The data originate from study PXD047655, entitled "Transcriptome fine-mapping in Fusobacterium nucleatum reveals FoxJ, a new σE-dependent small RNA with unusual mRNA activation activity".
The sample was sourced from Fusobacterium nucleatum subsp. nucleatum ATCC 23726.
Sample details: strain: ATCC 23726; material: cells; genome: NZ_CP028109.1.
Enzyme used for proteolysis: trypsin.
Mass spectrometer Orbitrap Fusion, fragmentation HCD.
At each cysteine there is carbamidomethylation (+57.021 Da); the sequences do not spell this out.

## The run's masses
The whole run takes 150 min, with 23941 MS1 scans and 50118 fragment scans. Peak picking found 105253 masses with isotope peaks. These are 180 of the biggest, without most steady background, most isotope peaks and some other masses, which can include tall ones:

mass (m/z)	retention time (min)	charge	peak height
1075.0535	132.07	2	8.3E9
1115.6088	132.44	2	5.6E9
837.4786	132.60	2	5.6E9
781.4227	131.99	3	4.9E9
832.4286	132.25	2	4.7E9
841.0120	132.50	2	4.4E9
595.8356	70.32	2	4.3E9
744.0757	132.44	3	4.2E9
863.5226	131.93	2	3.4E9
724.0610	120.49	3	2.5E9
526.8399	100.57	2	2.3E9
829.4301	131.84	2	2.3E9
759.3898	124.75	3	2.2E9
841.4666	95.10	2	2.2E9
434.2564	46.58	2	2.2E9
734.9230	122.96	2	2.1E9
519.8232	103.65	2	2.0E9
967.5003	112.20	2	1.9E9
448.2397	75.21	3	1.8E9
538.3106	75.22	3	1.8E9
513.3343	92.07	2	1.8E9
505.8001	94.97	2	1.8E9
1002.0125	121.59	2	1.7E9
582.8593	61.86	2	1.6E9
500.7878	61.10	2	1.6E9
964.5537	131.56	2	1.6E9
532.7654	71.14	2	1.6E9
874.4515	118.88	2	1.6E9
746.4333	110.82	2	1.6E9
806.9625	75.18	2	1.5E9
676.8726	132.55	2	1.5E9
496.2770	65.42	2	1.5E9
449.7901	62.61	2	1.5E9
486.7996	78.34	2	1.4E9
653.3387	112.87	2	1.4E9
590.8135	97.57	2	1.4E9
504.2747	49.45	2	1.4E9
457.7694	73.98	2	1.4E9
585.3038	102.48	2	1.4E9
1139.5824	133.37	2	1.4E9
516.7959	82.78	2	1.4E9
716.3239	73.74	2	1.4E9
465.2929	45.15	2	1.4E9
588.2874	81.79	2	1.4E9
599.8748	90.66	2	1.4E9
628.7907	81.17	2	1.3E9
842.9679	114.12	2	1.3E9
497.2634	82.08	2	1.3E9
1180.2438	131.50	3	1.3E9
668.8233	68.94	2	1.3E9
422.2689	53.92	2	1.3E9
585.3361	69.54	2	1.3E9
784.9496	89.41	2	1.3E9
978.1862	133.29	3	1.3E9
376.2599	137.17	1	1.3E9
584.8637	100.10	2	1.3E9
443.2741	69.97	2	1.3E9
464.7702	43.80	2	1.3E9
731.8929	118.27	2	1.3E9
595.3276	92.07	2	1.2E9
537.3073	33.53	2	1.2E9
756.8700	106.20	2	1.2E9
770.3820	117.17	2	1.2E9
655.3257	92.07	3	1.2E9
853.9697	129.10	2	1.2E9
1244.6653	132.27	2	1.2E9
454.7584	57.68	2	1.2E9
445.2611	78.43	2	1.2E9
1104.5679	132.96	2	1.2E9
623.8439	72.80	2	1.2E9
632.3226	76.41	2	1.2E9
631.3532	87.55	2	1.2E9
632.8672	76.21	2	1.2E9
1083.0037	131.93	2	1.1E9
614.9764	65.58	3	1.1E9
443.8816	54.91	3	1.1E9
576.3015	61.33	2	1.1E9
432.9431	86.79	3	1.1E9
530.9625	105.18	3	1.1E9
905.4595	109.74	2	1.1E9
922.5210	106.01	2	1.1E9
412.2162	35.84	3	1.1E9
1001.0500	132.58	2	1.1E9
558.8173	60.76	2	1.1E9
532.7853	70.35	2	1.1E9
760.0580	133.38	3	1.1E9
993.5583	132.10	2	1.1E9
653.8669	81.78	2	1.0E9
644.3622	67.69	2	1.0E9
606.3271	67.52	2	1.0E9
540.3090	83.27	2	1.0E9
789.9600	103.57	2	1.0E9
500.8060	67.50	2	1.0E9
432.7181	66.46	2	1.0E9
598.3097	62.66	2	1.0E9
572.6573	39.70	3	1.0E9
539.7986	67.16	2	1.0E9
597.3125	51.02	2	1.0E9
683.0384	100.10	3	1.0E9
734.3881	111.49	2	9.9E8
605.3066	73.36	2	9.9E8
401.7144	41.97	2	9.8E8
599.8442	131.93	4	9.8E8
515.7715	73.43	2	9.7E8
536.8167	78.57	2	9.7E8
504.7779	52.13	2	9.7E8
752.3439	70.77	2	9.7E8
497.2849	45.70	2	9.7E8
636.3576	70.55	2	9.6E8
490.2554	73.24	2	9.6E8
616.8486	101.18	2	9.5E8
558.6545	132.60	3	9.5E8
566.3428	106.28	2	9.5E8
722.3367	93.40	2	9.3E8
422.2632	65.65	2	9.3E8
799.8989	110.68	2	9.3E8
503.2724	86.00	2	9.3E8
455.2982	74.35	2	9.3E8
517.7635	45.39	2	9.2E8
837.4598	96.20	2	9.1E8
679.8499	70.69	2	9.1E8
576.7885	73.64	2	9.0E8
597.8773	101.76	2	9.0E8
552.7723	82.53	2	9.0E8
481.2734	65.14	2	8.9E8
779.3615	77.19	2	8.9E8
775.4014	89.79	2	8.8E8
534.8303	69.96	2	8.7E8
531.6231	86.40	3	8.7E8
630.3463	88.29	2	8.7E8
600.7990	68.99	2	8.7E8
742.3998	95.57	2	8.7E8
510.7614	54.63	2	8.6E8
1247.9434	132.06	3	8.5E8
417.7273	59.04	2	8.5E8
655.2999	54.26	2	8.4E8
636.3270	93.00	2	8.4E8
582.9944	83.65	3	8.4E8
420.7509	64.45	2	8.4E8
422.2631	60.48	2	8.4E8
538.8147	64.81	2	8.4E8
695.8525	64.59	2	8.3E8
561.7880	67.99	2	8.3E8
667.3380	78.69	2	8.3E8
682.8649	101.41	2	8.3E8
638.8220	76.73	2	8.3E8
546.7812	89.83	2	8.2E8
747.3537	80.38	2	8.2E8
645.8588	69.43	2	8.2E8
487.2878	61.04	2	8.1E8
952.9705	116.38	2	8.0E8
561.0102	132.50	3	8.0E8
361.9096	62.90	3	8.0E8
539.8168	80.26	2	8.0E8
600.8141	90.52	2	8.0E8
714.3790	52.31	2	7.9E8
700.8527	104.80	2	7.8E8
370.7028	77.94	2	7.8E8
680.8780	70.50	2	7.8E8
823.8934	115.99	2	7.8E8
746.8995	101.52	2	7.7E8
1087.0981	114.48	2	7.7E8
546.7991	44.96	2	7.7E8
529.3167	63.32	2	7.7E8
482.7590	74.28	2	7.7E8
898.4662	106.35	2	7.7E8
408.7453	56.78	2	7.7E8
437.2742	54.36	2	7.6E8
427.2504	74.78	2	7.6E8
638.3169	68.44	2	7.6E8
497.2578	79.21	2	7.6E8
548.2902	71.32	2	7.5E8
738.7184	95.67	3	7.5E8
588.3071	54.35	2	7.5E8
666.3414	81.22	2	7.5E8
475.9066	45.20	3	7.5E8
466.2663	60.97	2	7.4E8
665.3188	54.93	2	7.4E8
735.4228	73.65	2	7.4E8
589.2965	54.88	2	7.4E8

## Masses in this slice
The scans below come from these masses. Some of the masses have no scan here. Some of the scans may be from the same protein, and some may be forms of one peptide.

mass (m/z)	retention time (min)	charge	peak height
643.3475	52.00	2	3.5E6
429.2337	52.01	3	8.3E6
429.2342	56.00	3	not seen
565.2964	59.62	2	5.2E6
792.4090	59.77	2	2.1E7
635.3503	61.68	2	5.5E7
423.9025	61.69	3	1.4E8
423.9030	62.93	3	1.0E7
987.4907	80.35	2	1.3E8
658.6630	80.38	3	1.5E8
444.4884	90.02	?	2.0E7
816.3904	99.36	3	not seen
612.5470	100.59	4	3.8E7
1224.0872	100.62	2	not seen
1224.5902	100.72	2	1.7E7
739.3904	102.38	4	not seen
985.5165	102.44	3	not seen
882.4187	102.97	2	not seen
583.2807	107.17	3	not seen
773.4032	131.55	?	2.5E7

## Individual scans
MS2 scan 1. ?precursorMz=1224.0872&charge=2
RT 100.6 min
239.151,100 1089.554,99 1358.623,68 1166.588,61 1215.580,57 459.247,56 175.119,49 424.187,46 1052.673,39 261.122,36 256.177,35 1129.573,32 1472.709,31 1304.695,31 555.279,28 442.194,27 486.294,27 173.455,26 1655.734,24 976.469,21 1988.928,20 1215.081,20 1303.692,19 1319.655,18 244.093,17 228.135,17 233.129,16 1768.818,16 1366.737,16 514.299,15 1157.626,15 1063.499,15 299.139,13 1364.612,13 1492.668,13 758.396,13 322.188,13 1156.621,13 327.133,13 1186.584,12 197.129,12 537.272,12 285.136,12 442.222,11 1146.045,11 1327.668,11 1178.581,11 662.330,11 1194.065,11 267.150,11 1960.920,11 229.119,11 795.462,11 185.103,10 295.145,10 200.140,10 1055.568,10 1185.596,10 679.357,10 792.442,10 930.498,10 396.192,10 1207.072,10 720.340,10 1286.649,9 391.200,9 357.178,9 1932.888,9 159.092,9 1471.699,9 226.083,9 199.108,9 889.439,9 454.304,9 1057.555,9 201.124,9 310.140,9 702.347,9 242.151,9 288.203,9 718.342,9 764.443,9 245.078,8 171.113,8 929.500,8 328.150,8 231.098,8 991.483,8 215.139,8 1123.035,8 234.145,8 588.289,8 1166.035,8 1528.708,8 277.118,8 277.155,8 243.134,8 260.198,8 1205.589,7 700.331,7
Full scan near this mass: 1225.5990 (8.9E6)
Putative IDs:
1. VRPYYIYQCDLSMGLEHFR, secure, 99%
Protein: L-lysine 2,3-aminomutase (kamA, Q8RHX4)
Matched peaks: {"175.119": "y1", "322.188": "y2", "459.247": "y3", "588.289": "y4", "758.396": "y6", "889.439": "y7", "976.469": "y8", "1089.554": "y9", "1364.612": "y11", "1492.668": "y12", "1655.734": "y13", "1768.818": "y14", "256.177": "b2", "679.357": "b5", "792.442": "b6", "1358.623": "b10", "1471.699": "b11", "1988.928": "b16", "1063.499": "b17^2", "442.222": "y3-NH3", "1166.035": "y18-NH3^2", "239.151": "b2-NH3", "662.330": "b5-NH3", "764.443": "a6", "1215.081": "precursor-H2O^2", "1215.580": "precursor-NH3^2", "171.113": "int. GL", "201.124": "int. LS", "215.139": "int. LE-CO", "229.119": "int. DL", "243.134": "int. LE", "277.155": "int. YI", "285.136": "int. HF", "299.139": "int. YY-CO", "327.133": "int. YY", "537.272": "int. PYYI"}
Probably mixed in: KLGIDVTSDQVFPTENLYYNQ/2 at m/z 1222.60, with y2 261.122, y3 424.187, y5 700.331, b9 929.500, b10 1057.555, b11 1156.621, b12 1303.692

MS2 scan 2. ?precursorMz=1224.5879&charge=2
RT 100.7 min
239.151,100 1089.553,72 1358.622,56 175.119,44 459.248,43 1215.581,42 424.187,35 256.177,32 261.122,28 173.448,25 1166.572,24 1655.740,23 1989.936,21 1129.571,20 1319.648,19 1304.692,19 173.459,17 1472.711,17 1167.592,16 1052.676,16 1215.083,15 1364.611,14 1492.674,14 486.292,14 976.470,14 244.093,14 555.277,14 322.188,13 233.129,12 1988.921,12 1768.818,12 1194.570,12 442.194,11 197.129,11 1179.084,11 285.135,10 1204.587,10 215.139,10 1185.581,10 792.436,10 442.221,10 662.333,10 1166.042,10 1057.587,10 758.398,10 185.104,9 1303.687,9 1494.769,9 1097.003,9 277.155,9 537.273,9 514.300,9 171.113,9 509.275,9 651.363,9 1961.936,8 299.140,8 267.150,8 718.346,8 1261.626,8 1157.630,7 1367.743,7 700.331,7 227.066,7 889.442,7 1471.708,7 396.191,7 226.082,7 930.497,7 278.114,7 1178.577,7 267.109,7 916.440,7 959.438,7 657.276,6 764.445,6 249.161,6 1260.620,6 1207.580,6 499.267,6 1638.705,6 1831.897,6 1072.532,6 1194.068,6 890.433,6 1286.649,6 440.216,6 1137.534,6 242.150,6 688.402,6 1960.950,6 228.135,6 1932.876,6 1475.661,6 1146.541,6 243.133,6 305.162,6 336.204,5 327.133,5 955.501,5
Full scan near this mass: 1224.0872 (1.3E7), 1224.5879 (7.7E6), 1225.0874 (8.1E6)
Putative IDs:
1. VRPYYIYQCDLSMGLEHFR via the M+1 peak, secure, 99%
Protein: L-lysine 2,3-aminomutase (kamA, Q8RHX4)
Matched peaks: {"175.119": "y1", "322.188": "y2", "459.248": "y3", "758.398": "y6", "889.442": "y7", "976.470": "y8", "1089.553": "y9", "1204.587": "y10", "1364.611": "y11", "1492.674": "y12", "1655.740": "y13", "1768.818": "y14", "256.177": "b2", "792.436": "b6", "955.501": "b7", "1358.622": "b10", "1471.708": "b11", "1988.921": "b16", "305.162": "y2-NH3", "442.221": "y3-NH3", "959.438": "y8-NH3", "1072.532": "y9-NH3", "1638.705": "y13-NH3", "1166.042": "y18-NH3^2", "239.151": "b2-NH3", "336.204": "b3-NH3", "499.267": "b4-NH3", "662.333": "b5-NH3", "764.445": "a6", "1215.083": "precursor-H2O^2", "1215.581": "precursor-NH3^2", "171.113": "int. GL", "215.139": "int. LE-CO", "233.129": "int. PY-CO", "243.133": "int. LE", "249.161": "int. YI-CO", "261.122": "int. PY", "267.109": "int. EH", "277.155": "int. YI", "285.135": "int. HF", "299.140": "int. YY-CO", "327.133": "int. YY", "424.187": "int. PYY", "440.216": "int. YYI", "537.273": "int. PYYI", "700.331": "int. PYYIY", "1472.711": "b11 M+1", "1989.936": "b16 M+1"}

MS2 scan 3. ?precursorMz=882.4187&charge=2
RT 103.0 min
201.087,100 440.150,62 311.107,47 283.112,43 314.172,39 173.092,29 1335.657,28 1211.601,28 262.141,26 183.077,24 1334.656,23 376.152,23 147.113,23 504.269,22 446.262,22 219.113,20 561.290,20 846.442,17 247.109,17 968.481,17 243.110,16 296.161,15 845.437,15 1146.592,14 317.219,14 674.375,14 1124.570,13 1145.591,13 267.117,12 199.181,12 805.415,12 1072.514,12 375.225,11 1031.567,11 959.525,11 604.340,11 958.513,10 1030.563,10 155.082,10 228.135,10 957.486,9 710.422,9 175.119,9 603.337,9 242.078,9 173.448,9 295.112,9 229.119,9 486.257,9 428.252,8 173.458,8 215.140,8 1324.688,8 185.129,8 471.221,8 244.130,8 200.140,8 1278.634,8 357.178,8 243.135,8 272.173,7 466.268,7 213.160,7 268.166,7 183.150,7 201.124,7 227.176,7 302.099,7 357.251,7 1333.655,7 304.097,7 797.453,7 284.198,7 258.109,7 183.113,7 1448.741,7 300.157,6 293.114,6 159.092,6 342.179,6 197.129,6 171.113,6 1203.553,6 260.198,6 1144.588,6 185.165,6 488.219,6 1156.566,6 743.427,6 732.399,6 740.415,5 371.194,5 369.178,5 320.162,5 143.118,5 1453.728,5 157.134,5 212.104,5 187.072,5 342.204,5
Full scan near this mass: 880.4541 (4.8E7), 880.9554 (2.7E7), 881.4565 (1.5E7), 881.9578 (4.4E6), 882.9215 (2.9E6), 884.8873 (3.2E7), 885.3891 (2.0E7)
Putative IDs:
1. M[Oxidation]YEISGVYMLDEGLK, secure, 99%
Protein: L-lysine 2,3-aminomutase (kamA, Q8RHX4)
Matched peaks: {"147.113": "y1", "260.198": "y2", "317.219": "y3", "446.262": "y4", "561.290": "y5", "674.375": "y6", "805.415": "y7", "968.481": "y8", "1124.570": "y10", "1211.601": "y11", "1324.688": "y12", "1453.728": "y13", "311.107": "b2", "440.150": "b3", "1203.553": "b10", "428.252": "y4-H2O", "247.109": "b2-CH4SO", "376.152": "b3-CH4SO", "283.112": "a2", "244.130": "int. SGV", "300.157": "int. EGL", "302.099": "int. DEG", "320.162": "int. GVY"}

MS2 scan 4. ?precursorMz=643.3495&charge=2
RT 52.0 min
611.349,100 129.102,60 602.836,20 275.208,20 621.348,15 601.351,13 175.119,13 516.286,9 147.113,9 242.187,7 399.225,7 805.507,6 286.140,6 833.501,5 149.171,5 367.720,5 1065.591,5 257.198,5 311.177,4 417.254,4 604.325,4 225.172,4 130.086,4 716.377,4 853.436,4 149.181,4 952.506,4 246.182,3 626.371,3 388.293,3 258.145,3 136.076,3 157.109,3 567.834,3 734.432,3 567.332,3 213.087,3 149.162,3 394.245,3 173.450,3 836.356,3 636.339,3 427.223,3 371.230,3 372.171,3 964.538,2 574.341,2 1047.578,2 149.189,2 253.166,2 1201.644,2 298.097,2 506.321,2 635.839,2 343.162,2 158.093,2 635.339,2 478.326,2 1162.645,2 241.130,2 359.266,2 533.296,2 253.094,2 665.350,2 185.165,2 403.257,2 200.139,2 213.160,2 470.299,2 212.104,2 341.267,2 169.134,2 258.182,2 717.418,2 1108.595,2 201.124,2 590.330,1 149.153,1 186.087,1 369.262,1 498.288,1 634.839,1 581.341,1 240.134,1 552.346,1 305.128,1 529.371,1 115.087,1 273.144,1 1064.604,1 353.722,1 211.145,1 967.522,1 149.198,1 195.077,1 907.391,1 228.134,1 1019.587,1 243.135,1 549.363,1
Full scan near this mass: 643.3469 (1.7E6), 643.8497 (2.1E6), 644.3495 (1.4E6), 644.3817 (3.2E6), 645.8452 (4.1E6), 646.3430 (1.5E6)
Putative IDs:
1. RLVHDLVMM[Oxidation]R, probable, 90%
Protein: L-lysine 2,3-aminomutase (kamA, Q8RHX4)
Matched peaks: {"175.119": "y1", "665.350": "y5", "369.262": "b3", "506.321": "b4", "621.348": "b5", "311.177": "b5^2", "734.432": "b6", "367.720": "b6^2", "833.501": "b7", "417.254": "b7^2", "964.538": "b8", "157.109": "y1-H2O", "158.093": "y1-NH3", "305.128": "y2-NH3", "601.351": "y5-CH4SO", "716.377": "y6-CH4SO", "853.436": "y7-CH4SO", "952.506": "y8-CH4SO", "1065.591": "y9-CH4SO", "253.166": "b2-NH3", "604.325": "b5-NH3", "1047.578": "b9-CH4SO", "341.267": "a3", "478.326": "a4", "805.507": "a7", "611.349": "precursor-CH4SO^2", "634.839": "precursor-NH3^2", "635.339": "precursor-NH3^2 M+1", "635.839": "precursor-NH3^2 M+2", "636.339": "precursor-NH3^2 M+3"}

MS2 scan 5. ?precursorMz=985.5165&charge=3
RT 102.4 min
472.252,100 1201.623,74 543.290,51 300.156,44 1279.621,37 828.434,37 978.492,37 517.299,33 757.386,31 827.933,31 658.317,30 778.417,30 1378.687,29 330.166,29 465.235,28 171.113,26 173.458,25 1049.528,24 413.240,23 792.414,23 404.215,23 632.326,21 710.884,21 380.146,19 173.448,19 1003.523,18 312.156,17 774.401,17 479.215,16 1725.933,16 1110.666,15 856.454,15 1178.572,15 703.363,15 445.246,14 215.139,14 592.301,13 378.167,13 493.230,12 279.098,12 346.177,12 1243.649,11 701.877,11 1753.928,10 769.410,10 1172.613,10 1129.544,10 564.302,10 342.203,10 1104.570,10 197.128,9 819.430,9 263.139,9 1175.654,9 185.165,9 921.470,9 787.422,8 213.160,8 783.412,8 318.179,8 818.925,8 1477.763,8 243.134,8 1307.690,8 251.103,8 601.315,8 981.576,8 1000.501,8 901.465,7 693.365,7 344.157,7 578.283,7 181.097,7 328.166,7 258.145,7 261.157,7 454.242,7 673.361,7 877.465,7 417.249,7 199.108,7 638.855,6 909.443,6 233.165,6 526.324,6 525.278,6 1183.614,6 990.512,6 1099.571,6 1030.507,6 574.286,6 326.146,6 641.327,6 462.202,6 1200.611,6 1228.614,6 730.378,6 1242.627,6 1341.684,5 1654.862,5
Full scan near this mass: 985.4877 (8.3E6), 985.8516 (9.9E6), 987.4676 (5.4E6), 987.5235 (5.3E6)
Putative IDs:
1. GIEIIEGLRGHTSGYAVPTFVVDAPGGGGK, secure, 99%
Protein: L-lysine 2,3-aminomutase (kamA, Q8RHX4)
Matched peaks: {"261.157": "y3", "318.179": "y4", "472.252": "y6", "543.290": "y7", "658.317": "y8", "757.386": "y9", "856.454": "y10", "1003.523": "y11", "1104.570": "y12", "1201.623": "y13", "601.315": "y13^2", "171.113": "b2", "300.156": "b3", "413.240": "b4", "526.324": "b5", "981.576": "b9", "1175.654": "b11", "638.855": "b12^2", "710.884": "b14^2", "792.414": "b15^2", "1654.862": "b16", "827.933": "b16^2", "1753.928": "b17", "877.465": "b17^2", "1183.614": "y13-H2O", "978.492": "y21-H2O^2", "673.361": "b13-H2O^2", "701.877": "b14-H2O^2", "783.412": "b15-H2O^2", "818.925": "b16-H2O^2", "1725.933": "a17", "181.097": "int. PT-H2O", "197.128": "int. VP", "199.108": "int. PT", "215.139": "int. IE-CO", "243.134": "int. IE", "326.146": "int. HTS", "328.166": "int. PTF-H2O", "346.177": "int. PTF", "445.246": "int. VPTF", "819.430": "b16-H2O^2 M+1", "828.434": "b16^2 M+1"}

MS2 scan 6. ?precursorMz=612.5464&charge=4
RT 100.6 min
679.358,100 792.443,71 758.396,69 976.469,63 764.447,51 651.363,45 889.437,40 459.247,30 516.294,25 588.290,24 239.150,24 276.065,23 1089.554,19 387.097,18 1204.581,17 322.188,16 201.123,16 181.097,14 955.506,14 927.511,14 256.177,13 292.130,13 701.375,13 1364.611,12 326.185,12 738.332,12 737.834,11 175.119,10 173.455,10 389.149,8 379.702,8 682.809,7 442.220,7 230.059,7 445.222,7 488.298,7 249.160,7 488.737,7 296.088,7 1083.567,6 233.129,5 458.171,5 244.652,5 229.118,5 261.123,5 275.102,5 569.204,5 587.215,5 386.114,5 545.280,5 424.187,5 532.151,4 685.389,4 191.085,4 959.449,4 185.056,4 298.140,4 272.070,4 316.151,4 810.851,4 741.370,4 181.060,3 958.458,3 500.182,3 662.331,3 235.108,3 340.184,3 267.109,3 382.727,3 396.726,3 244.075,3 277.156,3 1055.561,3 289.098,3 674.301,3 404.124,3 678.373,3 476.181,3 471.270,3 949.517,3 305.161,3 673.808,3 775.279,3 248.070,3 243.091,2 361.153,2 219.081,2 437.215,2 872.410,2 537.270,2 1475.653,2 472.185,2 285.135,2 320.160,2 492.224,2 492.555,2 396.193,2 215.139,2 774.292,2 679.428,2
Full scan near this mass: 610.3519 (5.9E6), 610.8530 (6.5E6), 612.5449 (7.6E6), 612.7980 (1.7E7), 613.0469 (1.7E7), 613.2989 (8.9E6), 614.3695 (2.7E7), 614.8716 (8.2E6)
The same neutral mass as scan 1, at another charge and at about the same time. The peaks in common include scan 1's y2, y3, y4, y6, y7, y8, y9 and y11.
Putative IDs:
1. VRPYYIYQCDLSMGLEHFR, secure, 99%
Protein: L-lysine 2,3-aminomutase (kamA, Q8RHX4)
Matched peaks: {"175.119": "y1", "322.188": "y2", "459.247": "y3", "588.290": "y4", "701.375": "y5", "758.396": "y6", "379.702": "y6^2", "889.437": "y7", "445.222": "y7^2", "976.469": "y8", "488.737": "y8^2", "1089.554": "y9", "545.280": "y9^2", "1204.581": "y10", "1364.611": "y11", "682.809": "y11^2", "256.177": "b2", "516.294": "b4", "679.358": "b5", "340.184": "b5^2", "792.443": "b6", "396.726": "b6^2", "955.506": "b7", "1083.567": "b8", "305.161": "y2-NH3", "442.220": "y3-NH3", "741.370": "y6-NH3", "872.410": "y7-NH3", "958.458": "y8-H2O", "959.449": "y8-NH3", "673.808": "y11-H2O^2", "674.301": "y11-NH3^2", "1475.653": "y12-NH3", "737.834": "y12-H2O^2", "738.332": "y12-NH3^2", "239.150": "b2-NH3", "662.331": "b5-NH3", "488.298": "a4", "651.363": "a5", "764.447": "a6", "927.511": "a7", "191.085": "int. SM-CO", "201.123": "int. LS", "219.081": "int. SM", "229.118": "int. DL", "233.129": "int. PY-CO", "248.070": "int. CD-CO", "249.160": "int. YI-CO", "261.123": "int. PY", "267.109": "int. EH", "276.065": "int. CD", "277.156": "int. YI", "285.135": "int. HF", "289.098": "int. QC", "292.130": "int. YQ", "298.140": "int. DLS-H2O", "316.151": "int. DLS", "389.149": "int. CDL", "404.124": "int. QCD", "424.187": "int. PYY", "437.215": "int. GLEH", "476.181": "int. CDLS", "537.270": "int. PYYI"}

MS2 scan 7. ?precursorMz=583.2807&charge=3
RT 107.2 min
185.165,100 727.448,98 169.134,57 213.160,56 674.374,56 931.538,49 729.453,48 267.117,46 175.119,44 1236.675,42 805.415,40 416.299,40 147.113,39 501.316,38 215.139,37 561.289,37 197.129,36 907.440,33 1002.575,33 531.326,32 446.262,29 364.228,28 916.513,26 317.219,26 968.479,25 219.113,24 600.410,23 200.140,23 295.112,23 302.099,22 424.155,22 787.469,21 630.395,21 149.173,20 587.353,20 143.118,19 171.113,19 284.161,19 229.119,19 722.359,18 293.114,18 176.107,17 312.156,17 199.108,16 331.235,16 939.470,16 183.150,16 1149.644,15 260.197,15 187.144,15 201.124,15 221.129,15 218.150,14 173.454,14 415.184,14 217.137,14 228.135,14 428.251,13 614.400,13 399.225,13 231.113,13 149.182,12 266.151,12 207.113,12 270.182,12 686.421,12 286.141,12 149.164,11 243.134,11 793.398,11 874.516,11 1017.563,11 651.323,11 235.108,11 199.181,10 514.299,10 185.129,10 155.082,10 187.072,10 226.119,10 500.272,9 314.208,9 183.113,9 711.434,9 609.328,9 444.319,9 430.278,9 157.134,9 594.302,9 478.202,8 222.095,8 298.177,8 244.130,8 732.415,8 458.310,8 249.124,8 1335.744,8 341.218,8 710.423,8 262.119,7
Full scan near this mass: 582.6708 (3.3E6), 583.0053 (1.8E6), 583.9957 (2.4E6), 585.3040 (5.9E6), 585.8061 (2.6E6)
Compared with scan 3, the neutral mass is about 16.00 Da lighter. Shared peaks include scan 3's y1, y2, y3, y4, y5, y6, y7 and y8. Shifted by that mass: scan 3's b2 to 295.112, b3 to 424.155.
Putative IDs:
1. MYEISGVYMLDEGLK, secure, 99%
Protein: L-lysine 2,3-aminomutase (kamA, Q8RHX4)
Matched peaks: {"147.113": "y1", "260.197": "y2", "317.219": "y3", "446.262": "y4", "561.289": "y5", "674.374": "y6", "805.415": "y7", "968.479": "y8", "295.112": "b2", "424.155": "b3", "428.251": "y4-H2O", "267.117": "a2"}
Probably mixed in: VITPVSFAGFPVDLKR/3 at m/z 582.67, with y1 175.119, b2 213.160, b3 314.208, y3 416.299, y4 531.326, y5 630.395, y6 727.448, y7 874.516, y8 931.538, y9 1002.575, y10 1149.644, y11 1236.675, y12 1335.744

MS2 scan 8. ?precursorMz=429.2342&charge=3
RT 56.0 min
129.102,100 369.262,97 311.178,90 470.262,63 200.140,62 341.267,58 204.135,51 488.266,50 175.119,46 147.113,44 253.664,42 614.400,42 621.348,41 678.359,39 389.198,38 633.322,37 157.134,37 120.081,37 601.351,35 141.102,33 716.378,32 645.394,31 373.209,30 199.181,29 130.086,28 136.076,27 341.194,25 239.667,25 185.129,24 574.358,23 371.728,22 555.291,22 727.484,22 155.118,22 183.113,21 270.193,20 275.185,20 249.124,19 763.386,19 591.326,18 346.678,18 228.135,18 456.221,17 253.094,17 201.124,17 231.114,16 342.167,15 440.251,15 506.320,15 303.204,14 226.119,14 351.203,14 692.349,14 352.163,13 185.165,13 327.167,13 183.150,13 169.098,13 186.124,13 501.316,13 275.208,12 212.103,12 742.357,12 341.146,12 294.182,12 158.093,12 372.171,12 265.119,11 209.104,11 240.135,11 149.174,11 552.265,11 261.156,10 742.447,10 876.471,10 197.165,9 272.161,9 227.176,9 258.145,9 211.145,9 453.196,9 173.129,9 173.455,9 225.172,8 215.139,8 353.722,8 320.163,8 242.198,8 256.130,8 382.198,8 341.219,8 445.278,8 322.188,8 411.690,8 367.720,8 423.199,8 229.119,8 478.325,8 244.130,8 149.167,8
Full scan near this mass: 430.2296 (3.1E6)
Same neutral mass as scan 4, at another charge, but 4 min later. A modification may sit on another residue here, which would move the fragments between the two sites. Recurring here: scan 4's b3, b4, b5, b5^2, b6^2 and y1.
Putative IDs:
1. RLVHDLVM[Oxidation]MR, uncertain, 60%
2. RLVHDLVMM[Oxidation]R, uncertain, 40%
Localization is not certain.
Protein: L-lysine 2,3-aminomutase (kamA, Q8RHX4)
Matched peaks for the first candidate: {"175.119": "y1", "453.196": "y3", "552.265": "y4", "270.193": "b2", "369.262": "b3", "506.320": "b4", "253.664": "b4^2", "621.348": "b5", "311.178": "b5^2", "367.720": "b6^2", "158.093": "y1-NH3", "389.198": "y3-CH4SO", "488.266": "y4-CH4SO", "601.351": "y5-CH4SO", "716.378": "y6-CH4SO", "242.198": "a2", "341.267": "a3", "478.325": "a4", "352.163": "int. VHD"}
Probably mixed in: NIAIIAHVDHGK/3 at m/z 429.91, with y1 147.113, y2 204.135, b2 228.135, y3 341.194, y4 456.221, y5 555.291, y6 692.349, y7 763.386, y8 876.471

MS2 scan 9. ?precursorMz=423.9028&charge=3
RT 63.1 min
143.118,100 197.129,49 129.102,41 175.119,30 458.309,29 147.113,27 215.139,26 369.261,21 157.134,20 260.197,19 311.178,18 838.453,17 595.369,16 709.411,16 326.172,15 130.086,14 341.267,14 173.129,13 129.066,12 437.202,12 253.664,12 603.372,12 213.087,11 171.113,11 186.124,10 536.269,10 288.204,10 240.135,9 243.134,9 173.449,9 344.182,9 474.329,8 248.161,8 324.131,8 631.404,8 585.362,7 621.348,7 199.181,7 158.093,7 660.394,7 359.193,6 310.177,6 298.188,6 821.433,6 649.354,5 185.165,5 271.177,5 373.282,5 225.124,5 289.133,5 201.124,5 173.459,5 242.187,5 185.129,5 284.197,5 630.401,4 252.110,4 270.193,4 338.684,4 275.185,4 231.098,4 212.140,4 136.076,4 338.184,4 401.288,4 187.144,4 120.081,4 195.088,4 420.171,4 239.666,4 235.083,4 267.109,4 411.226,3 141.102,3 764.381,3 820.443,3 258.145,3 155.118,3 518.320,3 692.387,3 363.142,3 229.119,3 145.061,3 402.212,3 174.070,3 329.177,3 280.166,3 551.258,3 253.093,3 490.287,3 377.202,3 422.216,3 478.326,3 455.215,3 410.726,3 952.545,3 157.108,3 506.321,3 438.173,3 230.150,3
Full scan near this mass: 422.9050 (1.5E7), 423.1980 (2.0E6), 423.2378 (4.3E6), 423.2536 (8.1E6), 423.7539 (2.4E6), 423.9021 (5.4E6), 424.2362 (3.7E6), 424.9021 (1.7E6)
Compared with scan 4, the neutral mass is about 16.00 Da lighter. The peaks in common include that scan's b3, b4, b5, b5^2 and y1. Moved by the same mass: scan 4's y5 to 649.354.
Putative IDs:
1. RLVHDLVMMR, secure, 99%
Protein: L-lysine 2,3-aminomutase (kamA, Q8RHX4)
Matched peaks: {"175.119": "y1", "437.202": "y3", "536.269": "y4", "649.354": "y5", "764.381": "y6", "270.193": "b2", "369.261": "b3", "506.321": "b4", "253.664": "b4^2", "621.348": "b5", "311.178": "b5^2", "157.108": "y1-H2O", "158.093": "y1-NH3", "289.133": "y2-NH3", "420.171": "y3-NH3", "341.267": "a3", "478.326": "a4"}
Probably mixed in: GIGSIENHGLIR/3 at m/z 422.57, with b2 171.113, y2 288.204, y3 401.288, y4 458.309, y5 595.369, y6 709.411, y7 838.453

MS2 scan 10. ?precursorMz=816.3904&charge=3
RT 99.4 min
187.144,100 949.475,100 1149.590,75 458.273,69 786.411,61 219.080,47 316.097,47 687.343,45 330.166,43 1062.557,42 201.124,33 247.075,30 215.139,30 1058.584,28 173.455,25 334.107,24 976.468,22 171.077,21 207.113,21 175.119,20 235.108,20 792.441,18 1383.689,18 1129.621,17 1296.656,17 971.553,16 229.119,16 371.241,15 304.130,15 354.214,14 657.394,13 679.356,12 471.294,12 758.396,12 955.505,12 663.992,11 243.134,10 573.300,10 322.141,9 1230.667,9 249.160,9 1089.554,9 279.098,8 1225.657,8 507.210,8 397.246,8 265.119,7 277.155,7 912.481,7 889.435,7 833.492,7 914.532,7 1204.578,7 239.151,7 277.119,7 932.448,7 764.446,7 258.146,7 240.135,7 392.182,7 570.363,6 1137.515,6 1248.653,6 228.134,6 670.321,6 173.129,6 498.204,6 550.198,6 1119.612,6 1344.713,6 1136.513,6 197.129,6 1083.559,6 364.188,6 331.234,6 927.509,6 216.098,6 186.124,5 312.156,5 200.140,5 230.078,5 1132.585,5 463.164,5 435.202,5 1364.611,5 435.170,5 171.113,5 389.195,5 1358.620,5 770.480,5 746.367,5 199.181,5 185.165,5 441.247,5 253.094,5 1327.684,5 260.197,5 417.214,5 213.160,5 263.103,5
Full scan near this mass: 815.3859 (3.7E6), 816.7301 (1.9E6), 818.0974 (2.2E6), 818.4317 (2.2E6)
Same neutral mass as scan 6, at another charge. Recurring here: that scan's b8, y1, y6, y7, y8, y9, y10 and y11.
Putative IDs:
1. VRPYYIYQCDLSMGLEHFR, probable, 90%
Protein: L-lysine 2,3-aminomutase (kamA, Q8RHX4)
Matched peaks: {"175.119": "y1", "758.396": "y6", "889.435": "y7", "976.468": "y8", "1089.554": "y9", "1204.578": "y10", "1364.611": "y11", "679.356": "b5", "792.441": "b6", "955.505": "b7", "1083.559": "b8", "1358.620": "b10", "239.151": "b2-NH3", "764.446": "a6", "927.509": "a7"}
Probably mixed in: DMSFSLYVNDSPVR/2 at m/z 815.38, with b2 247.075, b3 334.107, y3 371.241, y4 458.273, y5 573.300, y6 687.343, y7 786.411, y8 949.475, y9 1062.557, y10 1149.590, y11 1296.656, y12 1383.689

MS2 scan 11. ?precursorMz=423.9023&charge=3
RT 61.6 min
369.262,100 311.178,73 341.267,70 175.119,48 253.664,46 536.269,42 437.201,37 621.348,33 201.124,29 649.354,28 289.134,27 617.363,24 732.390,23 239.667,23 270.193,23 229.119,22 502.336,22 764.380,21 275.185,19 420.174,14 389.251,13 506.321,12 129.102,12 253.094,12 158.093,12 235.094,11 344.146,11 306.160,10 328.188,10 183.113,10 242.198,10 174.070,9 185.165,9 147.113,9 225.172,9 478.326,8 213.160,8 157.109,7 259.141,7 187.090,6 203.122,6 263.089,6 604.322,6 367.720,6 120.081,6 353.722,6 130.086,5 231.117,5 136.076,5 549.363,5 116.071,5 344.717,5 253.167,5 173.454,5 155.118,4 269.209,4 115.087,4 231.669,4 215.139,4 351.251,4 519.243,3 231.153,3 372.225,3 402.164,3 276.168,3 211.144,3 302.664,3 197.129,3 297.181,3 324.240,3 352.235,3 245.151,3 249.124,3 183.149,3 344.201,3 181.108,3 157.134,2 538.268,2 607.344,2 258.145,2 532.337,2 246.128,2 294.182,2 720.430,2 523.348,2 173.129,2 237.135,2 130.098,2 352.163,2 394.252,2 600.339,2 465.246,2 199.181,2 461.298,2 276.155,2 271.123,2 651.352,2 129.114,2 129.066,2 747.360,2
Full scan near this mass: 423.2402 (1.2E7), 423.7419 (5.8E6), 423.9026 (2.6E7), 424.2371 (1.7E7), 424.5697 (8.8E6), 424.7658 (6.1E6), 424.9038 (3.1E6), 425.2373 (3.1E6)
Same precursor as scan 9, but 2 min earlier. Recurring here: that scan's b4^2, b5, b5^2, y1, y3, y4, y5 and y6.
Putative IDs:
1. RLVHDLVMMR, secure, 99%
Protein: L-lysine 2,3-aminomutase (kamA, Q8RHX4)
Matched peaks: {"175.119": "y1", "306.160": "y2", "437.201": "y3", "536.269": "y4", "649.354": "y5", "764.380": "y6", "270.193": "b2", "369.262": "b3", "506.321": "b4", "253.664": "b4^2", "621.348": "b5", "311.178": "b5^2", "367.720": "b6^2", "157.109": "y1-H2O", "158.093": "y1-NH3", "289.134": "y2-NH3", "420.174": "y3-NH3", "519.243": "y4-NH3", "747.360": "y6-NH3", "253.167": "b2-NH3", "351.251": "b3-H2O", "352.235": "b3-NH3", "245.151": "b4-NH3^2", "604.322": "b5-NH3", "302.664": "b5-NH3^2", "129.114": "a1", "242.198": "a2", "341.267": "a3", "478.326": "a4", "185.165": "int. LV-CO", "201.124": "int. DL-CO", "203.122": "int. VM-CO", "213.160": "int. LV", "229.119": "int. DL", "231.117": "int. VM", "235.094": "int. MM-CO", "237.135": "int. VH", "253.094": "int. HD", "263.089": "int. MM", "328.188": "int. DLV", "344.201": "int. LVM", "352.163": "int. VHD", "465.246": "int. LVHD"}

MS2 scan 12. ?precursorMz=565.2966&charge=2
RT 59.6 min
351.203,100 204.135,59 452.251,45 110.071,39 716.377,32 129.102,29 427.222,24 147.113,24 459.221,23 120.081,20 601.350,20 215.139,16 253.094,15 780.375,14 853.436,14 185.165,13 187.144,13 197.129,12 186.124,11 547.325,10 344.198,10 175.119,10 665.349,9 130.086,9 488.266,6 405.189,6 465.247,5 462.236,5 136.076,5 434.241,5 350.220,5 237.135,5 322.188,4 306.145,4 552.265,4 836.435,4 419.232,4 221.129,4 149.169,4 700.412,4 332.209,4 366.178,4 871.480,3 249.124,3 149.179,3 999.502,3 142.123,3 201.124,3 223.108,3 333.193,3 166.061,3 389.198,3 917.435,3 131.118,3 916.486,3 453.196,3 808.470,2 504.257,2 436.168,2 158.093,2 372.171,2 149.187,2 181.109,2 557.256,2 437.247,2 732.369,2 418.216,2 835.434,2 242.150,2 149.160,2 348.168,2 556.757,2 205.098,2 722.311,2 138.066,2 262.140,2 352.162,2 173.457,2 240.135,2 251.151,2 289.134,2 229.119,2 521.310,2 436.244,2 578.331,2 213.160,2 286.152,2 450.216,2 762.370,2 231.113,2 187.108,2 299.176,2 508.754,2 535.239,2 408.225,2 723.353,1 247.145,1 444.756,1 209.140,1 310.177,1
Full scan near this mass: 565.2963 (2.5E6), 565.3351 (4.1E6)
Compared with scan 4, this peptide measures about 156.11 Da lighter. Shared peaks include that scan's y1 and y5. Moved by the same mass: that scan's b3 to 213.160 (b2 here), b4 to 350.220 (b3 here), b5 to 465.247 (b4 here), b6 to 578.331 (b5 here).
Putative IDs:
1. LVHDLVM[Oxidation]MR, probable, 85%
2. LVHDLVMM[Oxidation]R, outside chance, 10%
Localization is not certain.
Protein: L-lysine 2,3-aminomutase (kamA, Q8RHX4)
Matched peaks for the first candidate: {"175.119": "y1", "453.196": "y3", "552.265": "y4", "665.349": "y5", "780.375": "y6", "917.435": "y7", "459.221": "y7^2", "508.754": "y8^2", "213.160": "b2", "350.220": "b3", "465.247": "b4", "578.331": "b5", "158.093": "y1-NH3", "289.134": "y2-NH3", "389.198": "y3-CH4SO", "436.168": "y3-NH3", "488.266": "y4-CH4SO", "535.239": "y4-NH3", "601.350": "y5-CH4SO", "716.377": "y6-CH4SO", "762.370": "y6-H2O", "853.436": "y7-CH4SO", "427.222": "y7-CH4SO^2", "450.216": "y7-H2O^2", "332.209": "b3-H2O", "185.165": "a2", "110.071": "immonium H"}

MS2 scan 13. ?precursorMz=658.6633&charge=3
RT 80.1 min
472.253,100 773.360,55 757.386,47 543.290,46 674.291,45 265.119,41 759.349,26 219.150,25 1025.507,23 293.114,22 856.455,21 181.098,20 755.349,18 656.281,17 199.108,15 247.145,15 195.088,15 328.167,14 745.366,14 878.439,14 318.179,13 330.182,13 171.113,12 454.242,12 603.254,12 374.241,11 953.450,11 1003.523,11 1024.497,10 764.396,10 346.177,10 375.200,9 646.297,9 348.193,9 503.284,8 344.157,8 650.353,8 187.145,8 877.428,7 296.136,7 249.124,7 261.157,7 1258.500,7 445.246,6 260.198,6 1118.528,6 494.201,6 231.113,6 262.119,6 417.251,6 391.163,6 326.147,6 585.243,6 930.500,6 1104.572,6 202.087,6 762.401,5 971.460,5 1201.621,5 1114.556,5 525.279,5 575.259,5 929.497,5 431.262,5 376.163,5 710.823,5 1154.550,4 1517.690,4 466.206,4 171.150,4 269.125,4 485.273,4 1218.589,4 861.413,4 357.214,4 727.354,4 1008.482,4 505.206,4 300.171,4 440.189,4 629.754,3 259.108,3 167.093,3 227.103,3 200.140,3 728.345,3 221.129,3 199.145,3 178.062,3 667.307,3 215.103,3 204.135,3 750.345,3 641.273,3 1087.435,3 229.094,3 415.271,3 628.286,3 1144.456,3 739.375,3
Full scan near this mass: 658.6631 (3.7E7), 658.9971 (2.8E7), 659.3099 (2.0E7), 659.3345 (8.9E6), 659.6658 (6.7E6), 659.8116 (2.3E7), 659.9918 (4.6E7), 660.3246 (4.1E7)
Against scan 5, the neutral mass is about 980.56 Da lighter. Recurring here: that scan's y4, y6, y7, y9, y10, y11, y12 and y13. Moved by the same mass: scan 5's b11 to 195.088 (b2 here), b16 to 674.291 (b7 here), b17 to 773.360 (b8 here).
Putative IDs:
1. GHTSGYAVPTFVVDAPGGGGK, secure, 99%
Protein: L-lysine 2,3-aminomutase (kamA, Q8RHX4)
Matched peaks: {"204.135": "y2", "261.157": "y3", "318.179": "y4", "375.200": "y5", "472.253": "y6", "543.290": "y7", "757.386": "y9", "856.455": "y10", "1003.523": "y11", "1104.572": "y12", "1201.621": "y13", "195.088": "b2", "296.136": "b3", "440.189": "b5", "603.254": "b6", "674.291": "b7", "773.360": "b8", "971.460": "b10", "1118.528": "b11", "739.375": "y9-H2O", "585.243": "b6-H2O", "656.281": "b7-H2O", "755.349": "b8-H2O", "953.450": "b10-H2O", "167.093": "a2", "575.259": "a6", "646.297": "a7", "745.366": "a8", "171.113": "int. AV", "171.150": "int. VV-CO", "181.098": "int. PT-H2O", "199.108": "int. PT", "199.145": "int. VV", "215.103": "int. VD", "219.150": "int. FV-CO", "221.129": "int. TF-CO", "229.094": "int. GGGG", "231.113": "int. TF-H2O", "247.145": "int. FV", "249.124": "int. TF", "269.125": "int. PGGG", "326.147": "int. HTS", "328.167": "int. PTF-H2O", "330.182": "int. TFV-H2O", "346.177": "int. PTF", "348.193": "int. TFV", "445.246": "int. VPTF"}
Probably mixed in: YEFNNFENIK/2 at m/z 659.31, with y2 260.198, b2 293.114, y3 374.241, y4 503.284, y5 650.353, y6 764.396, y7 878.439, y8 1025.507, y9 1154.550

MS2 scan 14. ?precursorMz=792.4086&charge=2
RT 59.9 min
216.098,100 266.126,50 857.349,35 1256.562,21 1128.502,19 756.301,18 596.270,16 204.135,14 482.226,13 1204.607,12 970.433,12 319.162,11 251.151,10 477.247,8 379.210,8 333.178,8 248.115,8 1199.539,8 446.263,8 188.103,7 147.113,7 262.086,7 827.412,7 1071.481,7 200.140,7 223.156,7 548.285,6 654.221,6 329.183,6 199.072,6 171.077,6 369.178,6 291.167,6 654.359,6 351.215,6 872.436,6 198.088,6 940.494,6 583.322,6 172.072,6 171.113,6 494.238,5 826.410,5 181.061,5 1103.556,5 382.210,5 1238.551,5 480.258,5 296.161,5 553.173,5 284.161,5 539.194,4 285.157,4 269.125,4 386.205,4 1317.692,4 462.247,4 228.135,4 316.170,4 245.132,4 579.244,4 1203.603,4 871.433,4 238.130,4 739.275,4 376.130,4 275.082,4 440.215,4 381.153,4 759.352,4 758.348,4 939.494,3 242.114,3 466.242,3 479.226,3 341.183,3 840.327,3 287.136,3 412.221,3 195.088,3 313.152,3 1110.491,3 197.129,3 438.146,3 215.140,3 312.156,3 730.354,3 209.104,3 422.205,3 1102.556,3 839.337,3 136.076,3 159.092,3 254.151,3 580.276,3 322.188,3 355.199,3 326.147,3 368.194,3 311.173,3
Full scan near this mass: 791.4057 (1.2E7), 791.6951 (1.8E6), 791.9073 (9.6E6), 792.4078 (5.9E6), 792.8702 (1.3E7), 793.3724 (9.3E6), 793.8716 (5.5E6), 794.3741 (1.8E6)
Putative IDs: no reliable match
Several fragments fit a peptide of similar m/z: TNIGAGTITCNYDGK/2 at m/z 792.87, with y1 147.113, y2 204.135, b2 216.098, y3 319.162, b3 329.183, b4 386.205, y4 482.226, y5 596.270, y6 756.301, y7 857.349, y8 970.433, y9 1071.481, y10 1128.502, y11 1199.539, y12 1256.562

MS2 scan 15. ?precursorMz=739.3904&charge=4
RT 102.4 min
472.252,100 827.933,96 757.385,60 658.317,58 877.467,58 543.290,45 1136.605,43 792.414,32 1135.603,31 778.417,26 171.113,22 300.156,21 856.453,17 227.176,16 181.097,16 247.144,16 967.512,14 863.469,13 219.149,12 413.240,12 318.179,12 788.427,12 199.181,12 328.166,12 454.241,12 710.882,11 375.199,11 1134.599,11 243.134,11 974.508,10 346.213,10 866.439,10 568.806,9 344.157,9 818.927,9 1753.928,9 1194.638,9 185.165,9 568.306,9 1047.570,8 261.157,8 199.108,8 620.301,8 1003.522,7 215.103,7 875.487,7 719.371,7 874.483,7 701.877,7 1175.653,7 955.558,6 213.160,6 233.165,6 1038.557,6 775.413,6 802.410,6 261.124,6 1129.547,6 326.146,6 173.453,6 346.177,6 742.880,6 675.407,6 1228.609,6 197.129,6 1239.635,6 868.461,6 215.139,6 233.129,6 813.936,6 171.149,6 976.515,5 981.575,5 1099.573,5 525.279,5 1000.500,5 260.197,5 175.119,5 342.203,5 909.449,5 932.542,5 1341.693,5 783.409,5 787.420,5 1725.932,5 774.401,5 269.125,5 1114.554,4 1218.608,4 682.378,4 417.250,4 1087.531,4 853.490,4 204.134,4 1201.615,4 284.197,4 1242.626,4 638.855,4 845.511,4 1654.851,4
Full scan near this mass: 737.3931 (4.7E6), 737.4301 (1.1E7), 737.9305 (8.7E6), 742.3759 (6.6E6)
Same neutral mass as scan 5, at another charge and at about the same time. The peaks in common include that scan's y4, y6, y7, y8, y9, y10, y11 and y13.
Putative IDs:
1. GIEIIEGLRGHTSGYAVPTFVVDAPGGGGK, secure, 99%
Protein: L-lysine 2,3-aminomutase (kamA, Q8RHX4)
Matched peaks: {"204.134": "y2", "261.157": "y3", "318.179": "y4", "375.199": "y5", "472.252": "y6", "543.290": "y7", "658.317": "y8", "757.385": "y9", "856.453": "y10", "1003.522": "y11", "1201.615": "y13", "171.113": "b2", "300.156": "b3", "413.240": "b4", "981.575": "b9", "1175.653": "b11", "638.855": "b12^2", "682.378": "b13^2", "710.882": "b14^2", "792.414": "b15^2", "1654.851": "b16", "827.933": "b16^2", "1753.928": "b17", "877.467": "b17^2", "976.515": "b19^2", "701.877": "b14-H2O^2", "783.409": "b15-H2O^2", "818.927": "b16-H2O^2", "868.461": "b17-H2O^2", "967.512": "b19-H2O^2", "1725.932": "a17", "181.097": "int. PT-H2O", "197.129": "int. VP", "199.108": "int. PT", "199.181": "int. II-CO", "215.103": "int. VD", "215.139": "int. IE-CO", "219.149": "int. FV-CO", "227.176": "int. II", "243.134": "int. IE", "247.144": "int. FV", "269.125": "int. PGGG", "326.146": "int. HTS", "328.166": "int. PTF-H2O", "346.177": "int. PTF", "346.213": "int. FVV"}

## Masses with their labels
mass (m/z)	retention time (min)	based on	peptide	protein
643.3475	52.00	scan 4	RLVHDLVMM[Oxidation]R	kamA
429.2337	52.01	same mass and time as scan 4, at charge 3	RLVHDLVMM[Oxidation]R	kamA
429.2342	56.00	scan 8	RLVHDLVM[Oxidation]MR (site uncertain)	kamA
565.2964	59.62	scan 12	LVHDLVM[Oxidation]MR (site uncertain)	kamA
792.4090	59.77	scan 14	unknown	-
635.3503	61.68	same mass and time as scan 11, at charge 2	RLVHDLVMMR	kamA
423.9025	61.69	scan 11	RLVHDLVMMR	kamA
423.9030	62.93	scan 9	RLVHDLVMMR	kamA
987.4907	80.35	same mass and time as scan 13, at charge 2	GHTSGYAVPTFVVDAPGGGGK	kamA
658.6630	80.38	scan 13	GHTSGYAVPTFVVDAPGGGGK	kamA
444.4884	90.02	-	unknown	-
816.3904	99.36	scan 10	VRPYYIYQCDLSMGLEHFR	kamA
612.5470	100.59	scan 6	VRPYYIYQCDLSMGLEHFR	kamA
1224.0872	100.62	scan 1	VRPYYIYQCDLSMGLEHFR	kamA
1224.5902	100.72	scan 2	VRPYYIYQCDLSMGLEHFR via the M+1 peak	kamA
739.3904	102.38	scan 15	GIEIIEGLRGHTSGYAVPTFVVDAPGGGGK	kamA
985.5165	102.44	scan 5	GIEIIEGLRGHTSGYAVPTFVVDAPGGGGK	kamA
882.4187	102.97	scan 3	M[Oxidation]YEISGVYMLDEGLK	kamA
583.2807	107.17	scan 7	MYEISGVYMLDEGLK	kamA
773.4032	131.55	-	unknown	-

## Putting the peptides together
- Scans 1, 2, 3, 4, 5, 6, 7, 8, 9, 10, 11, 12, 13 and 15: 6 peptides of L-lysine 2,3-aminomutase (kamA, Q8RHX4). These scans cover residues 276-304, 310-339 and 387-401 of its 425 residues.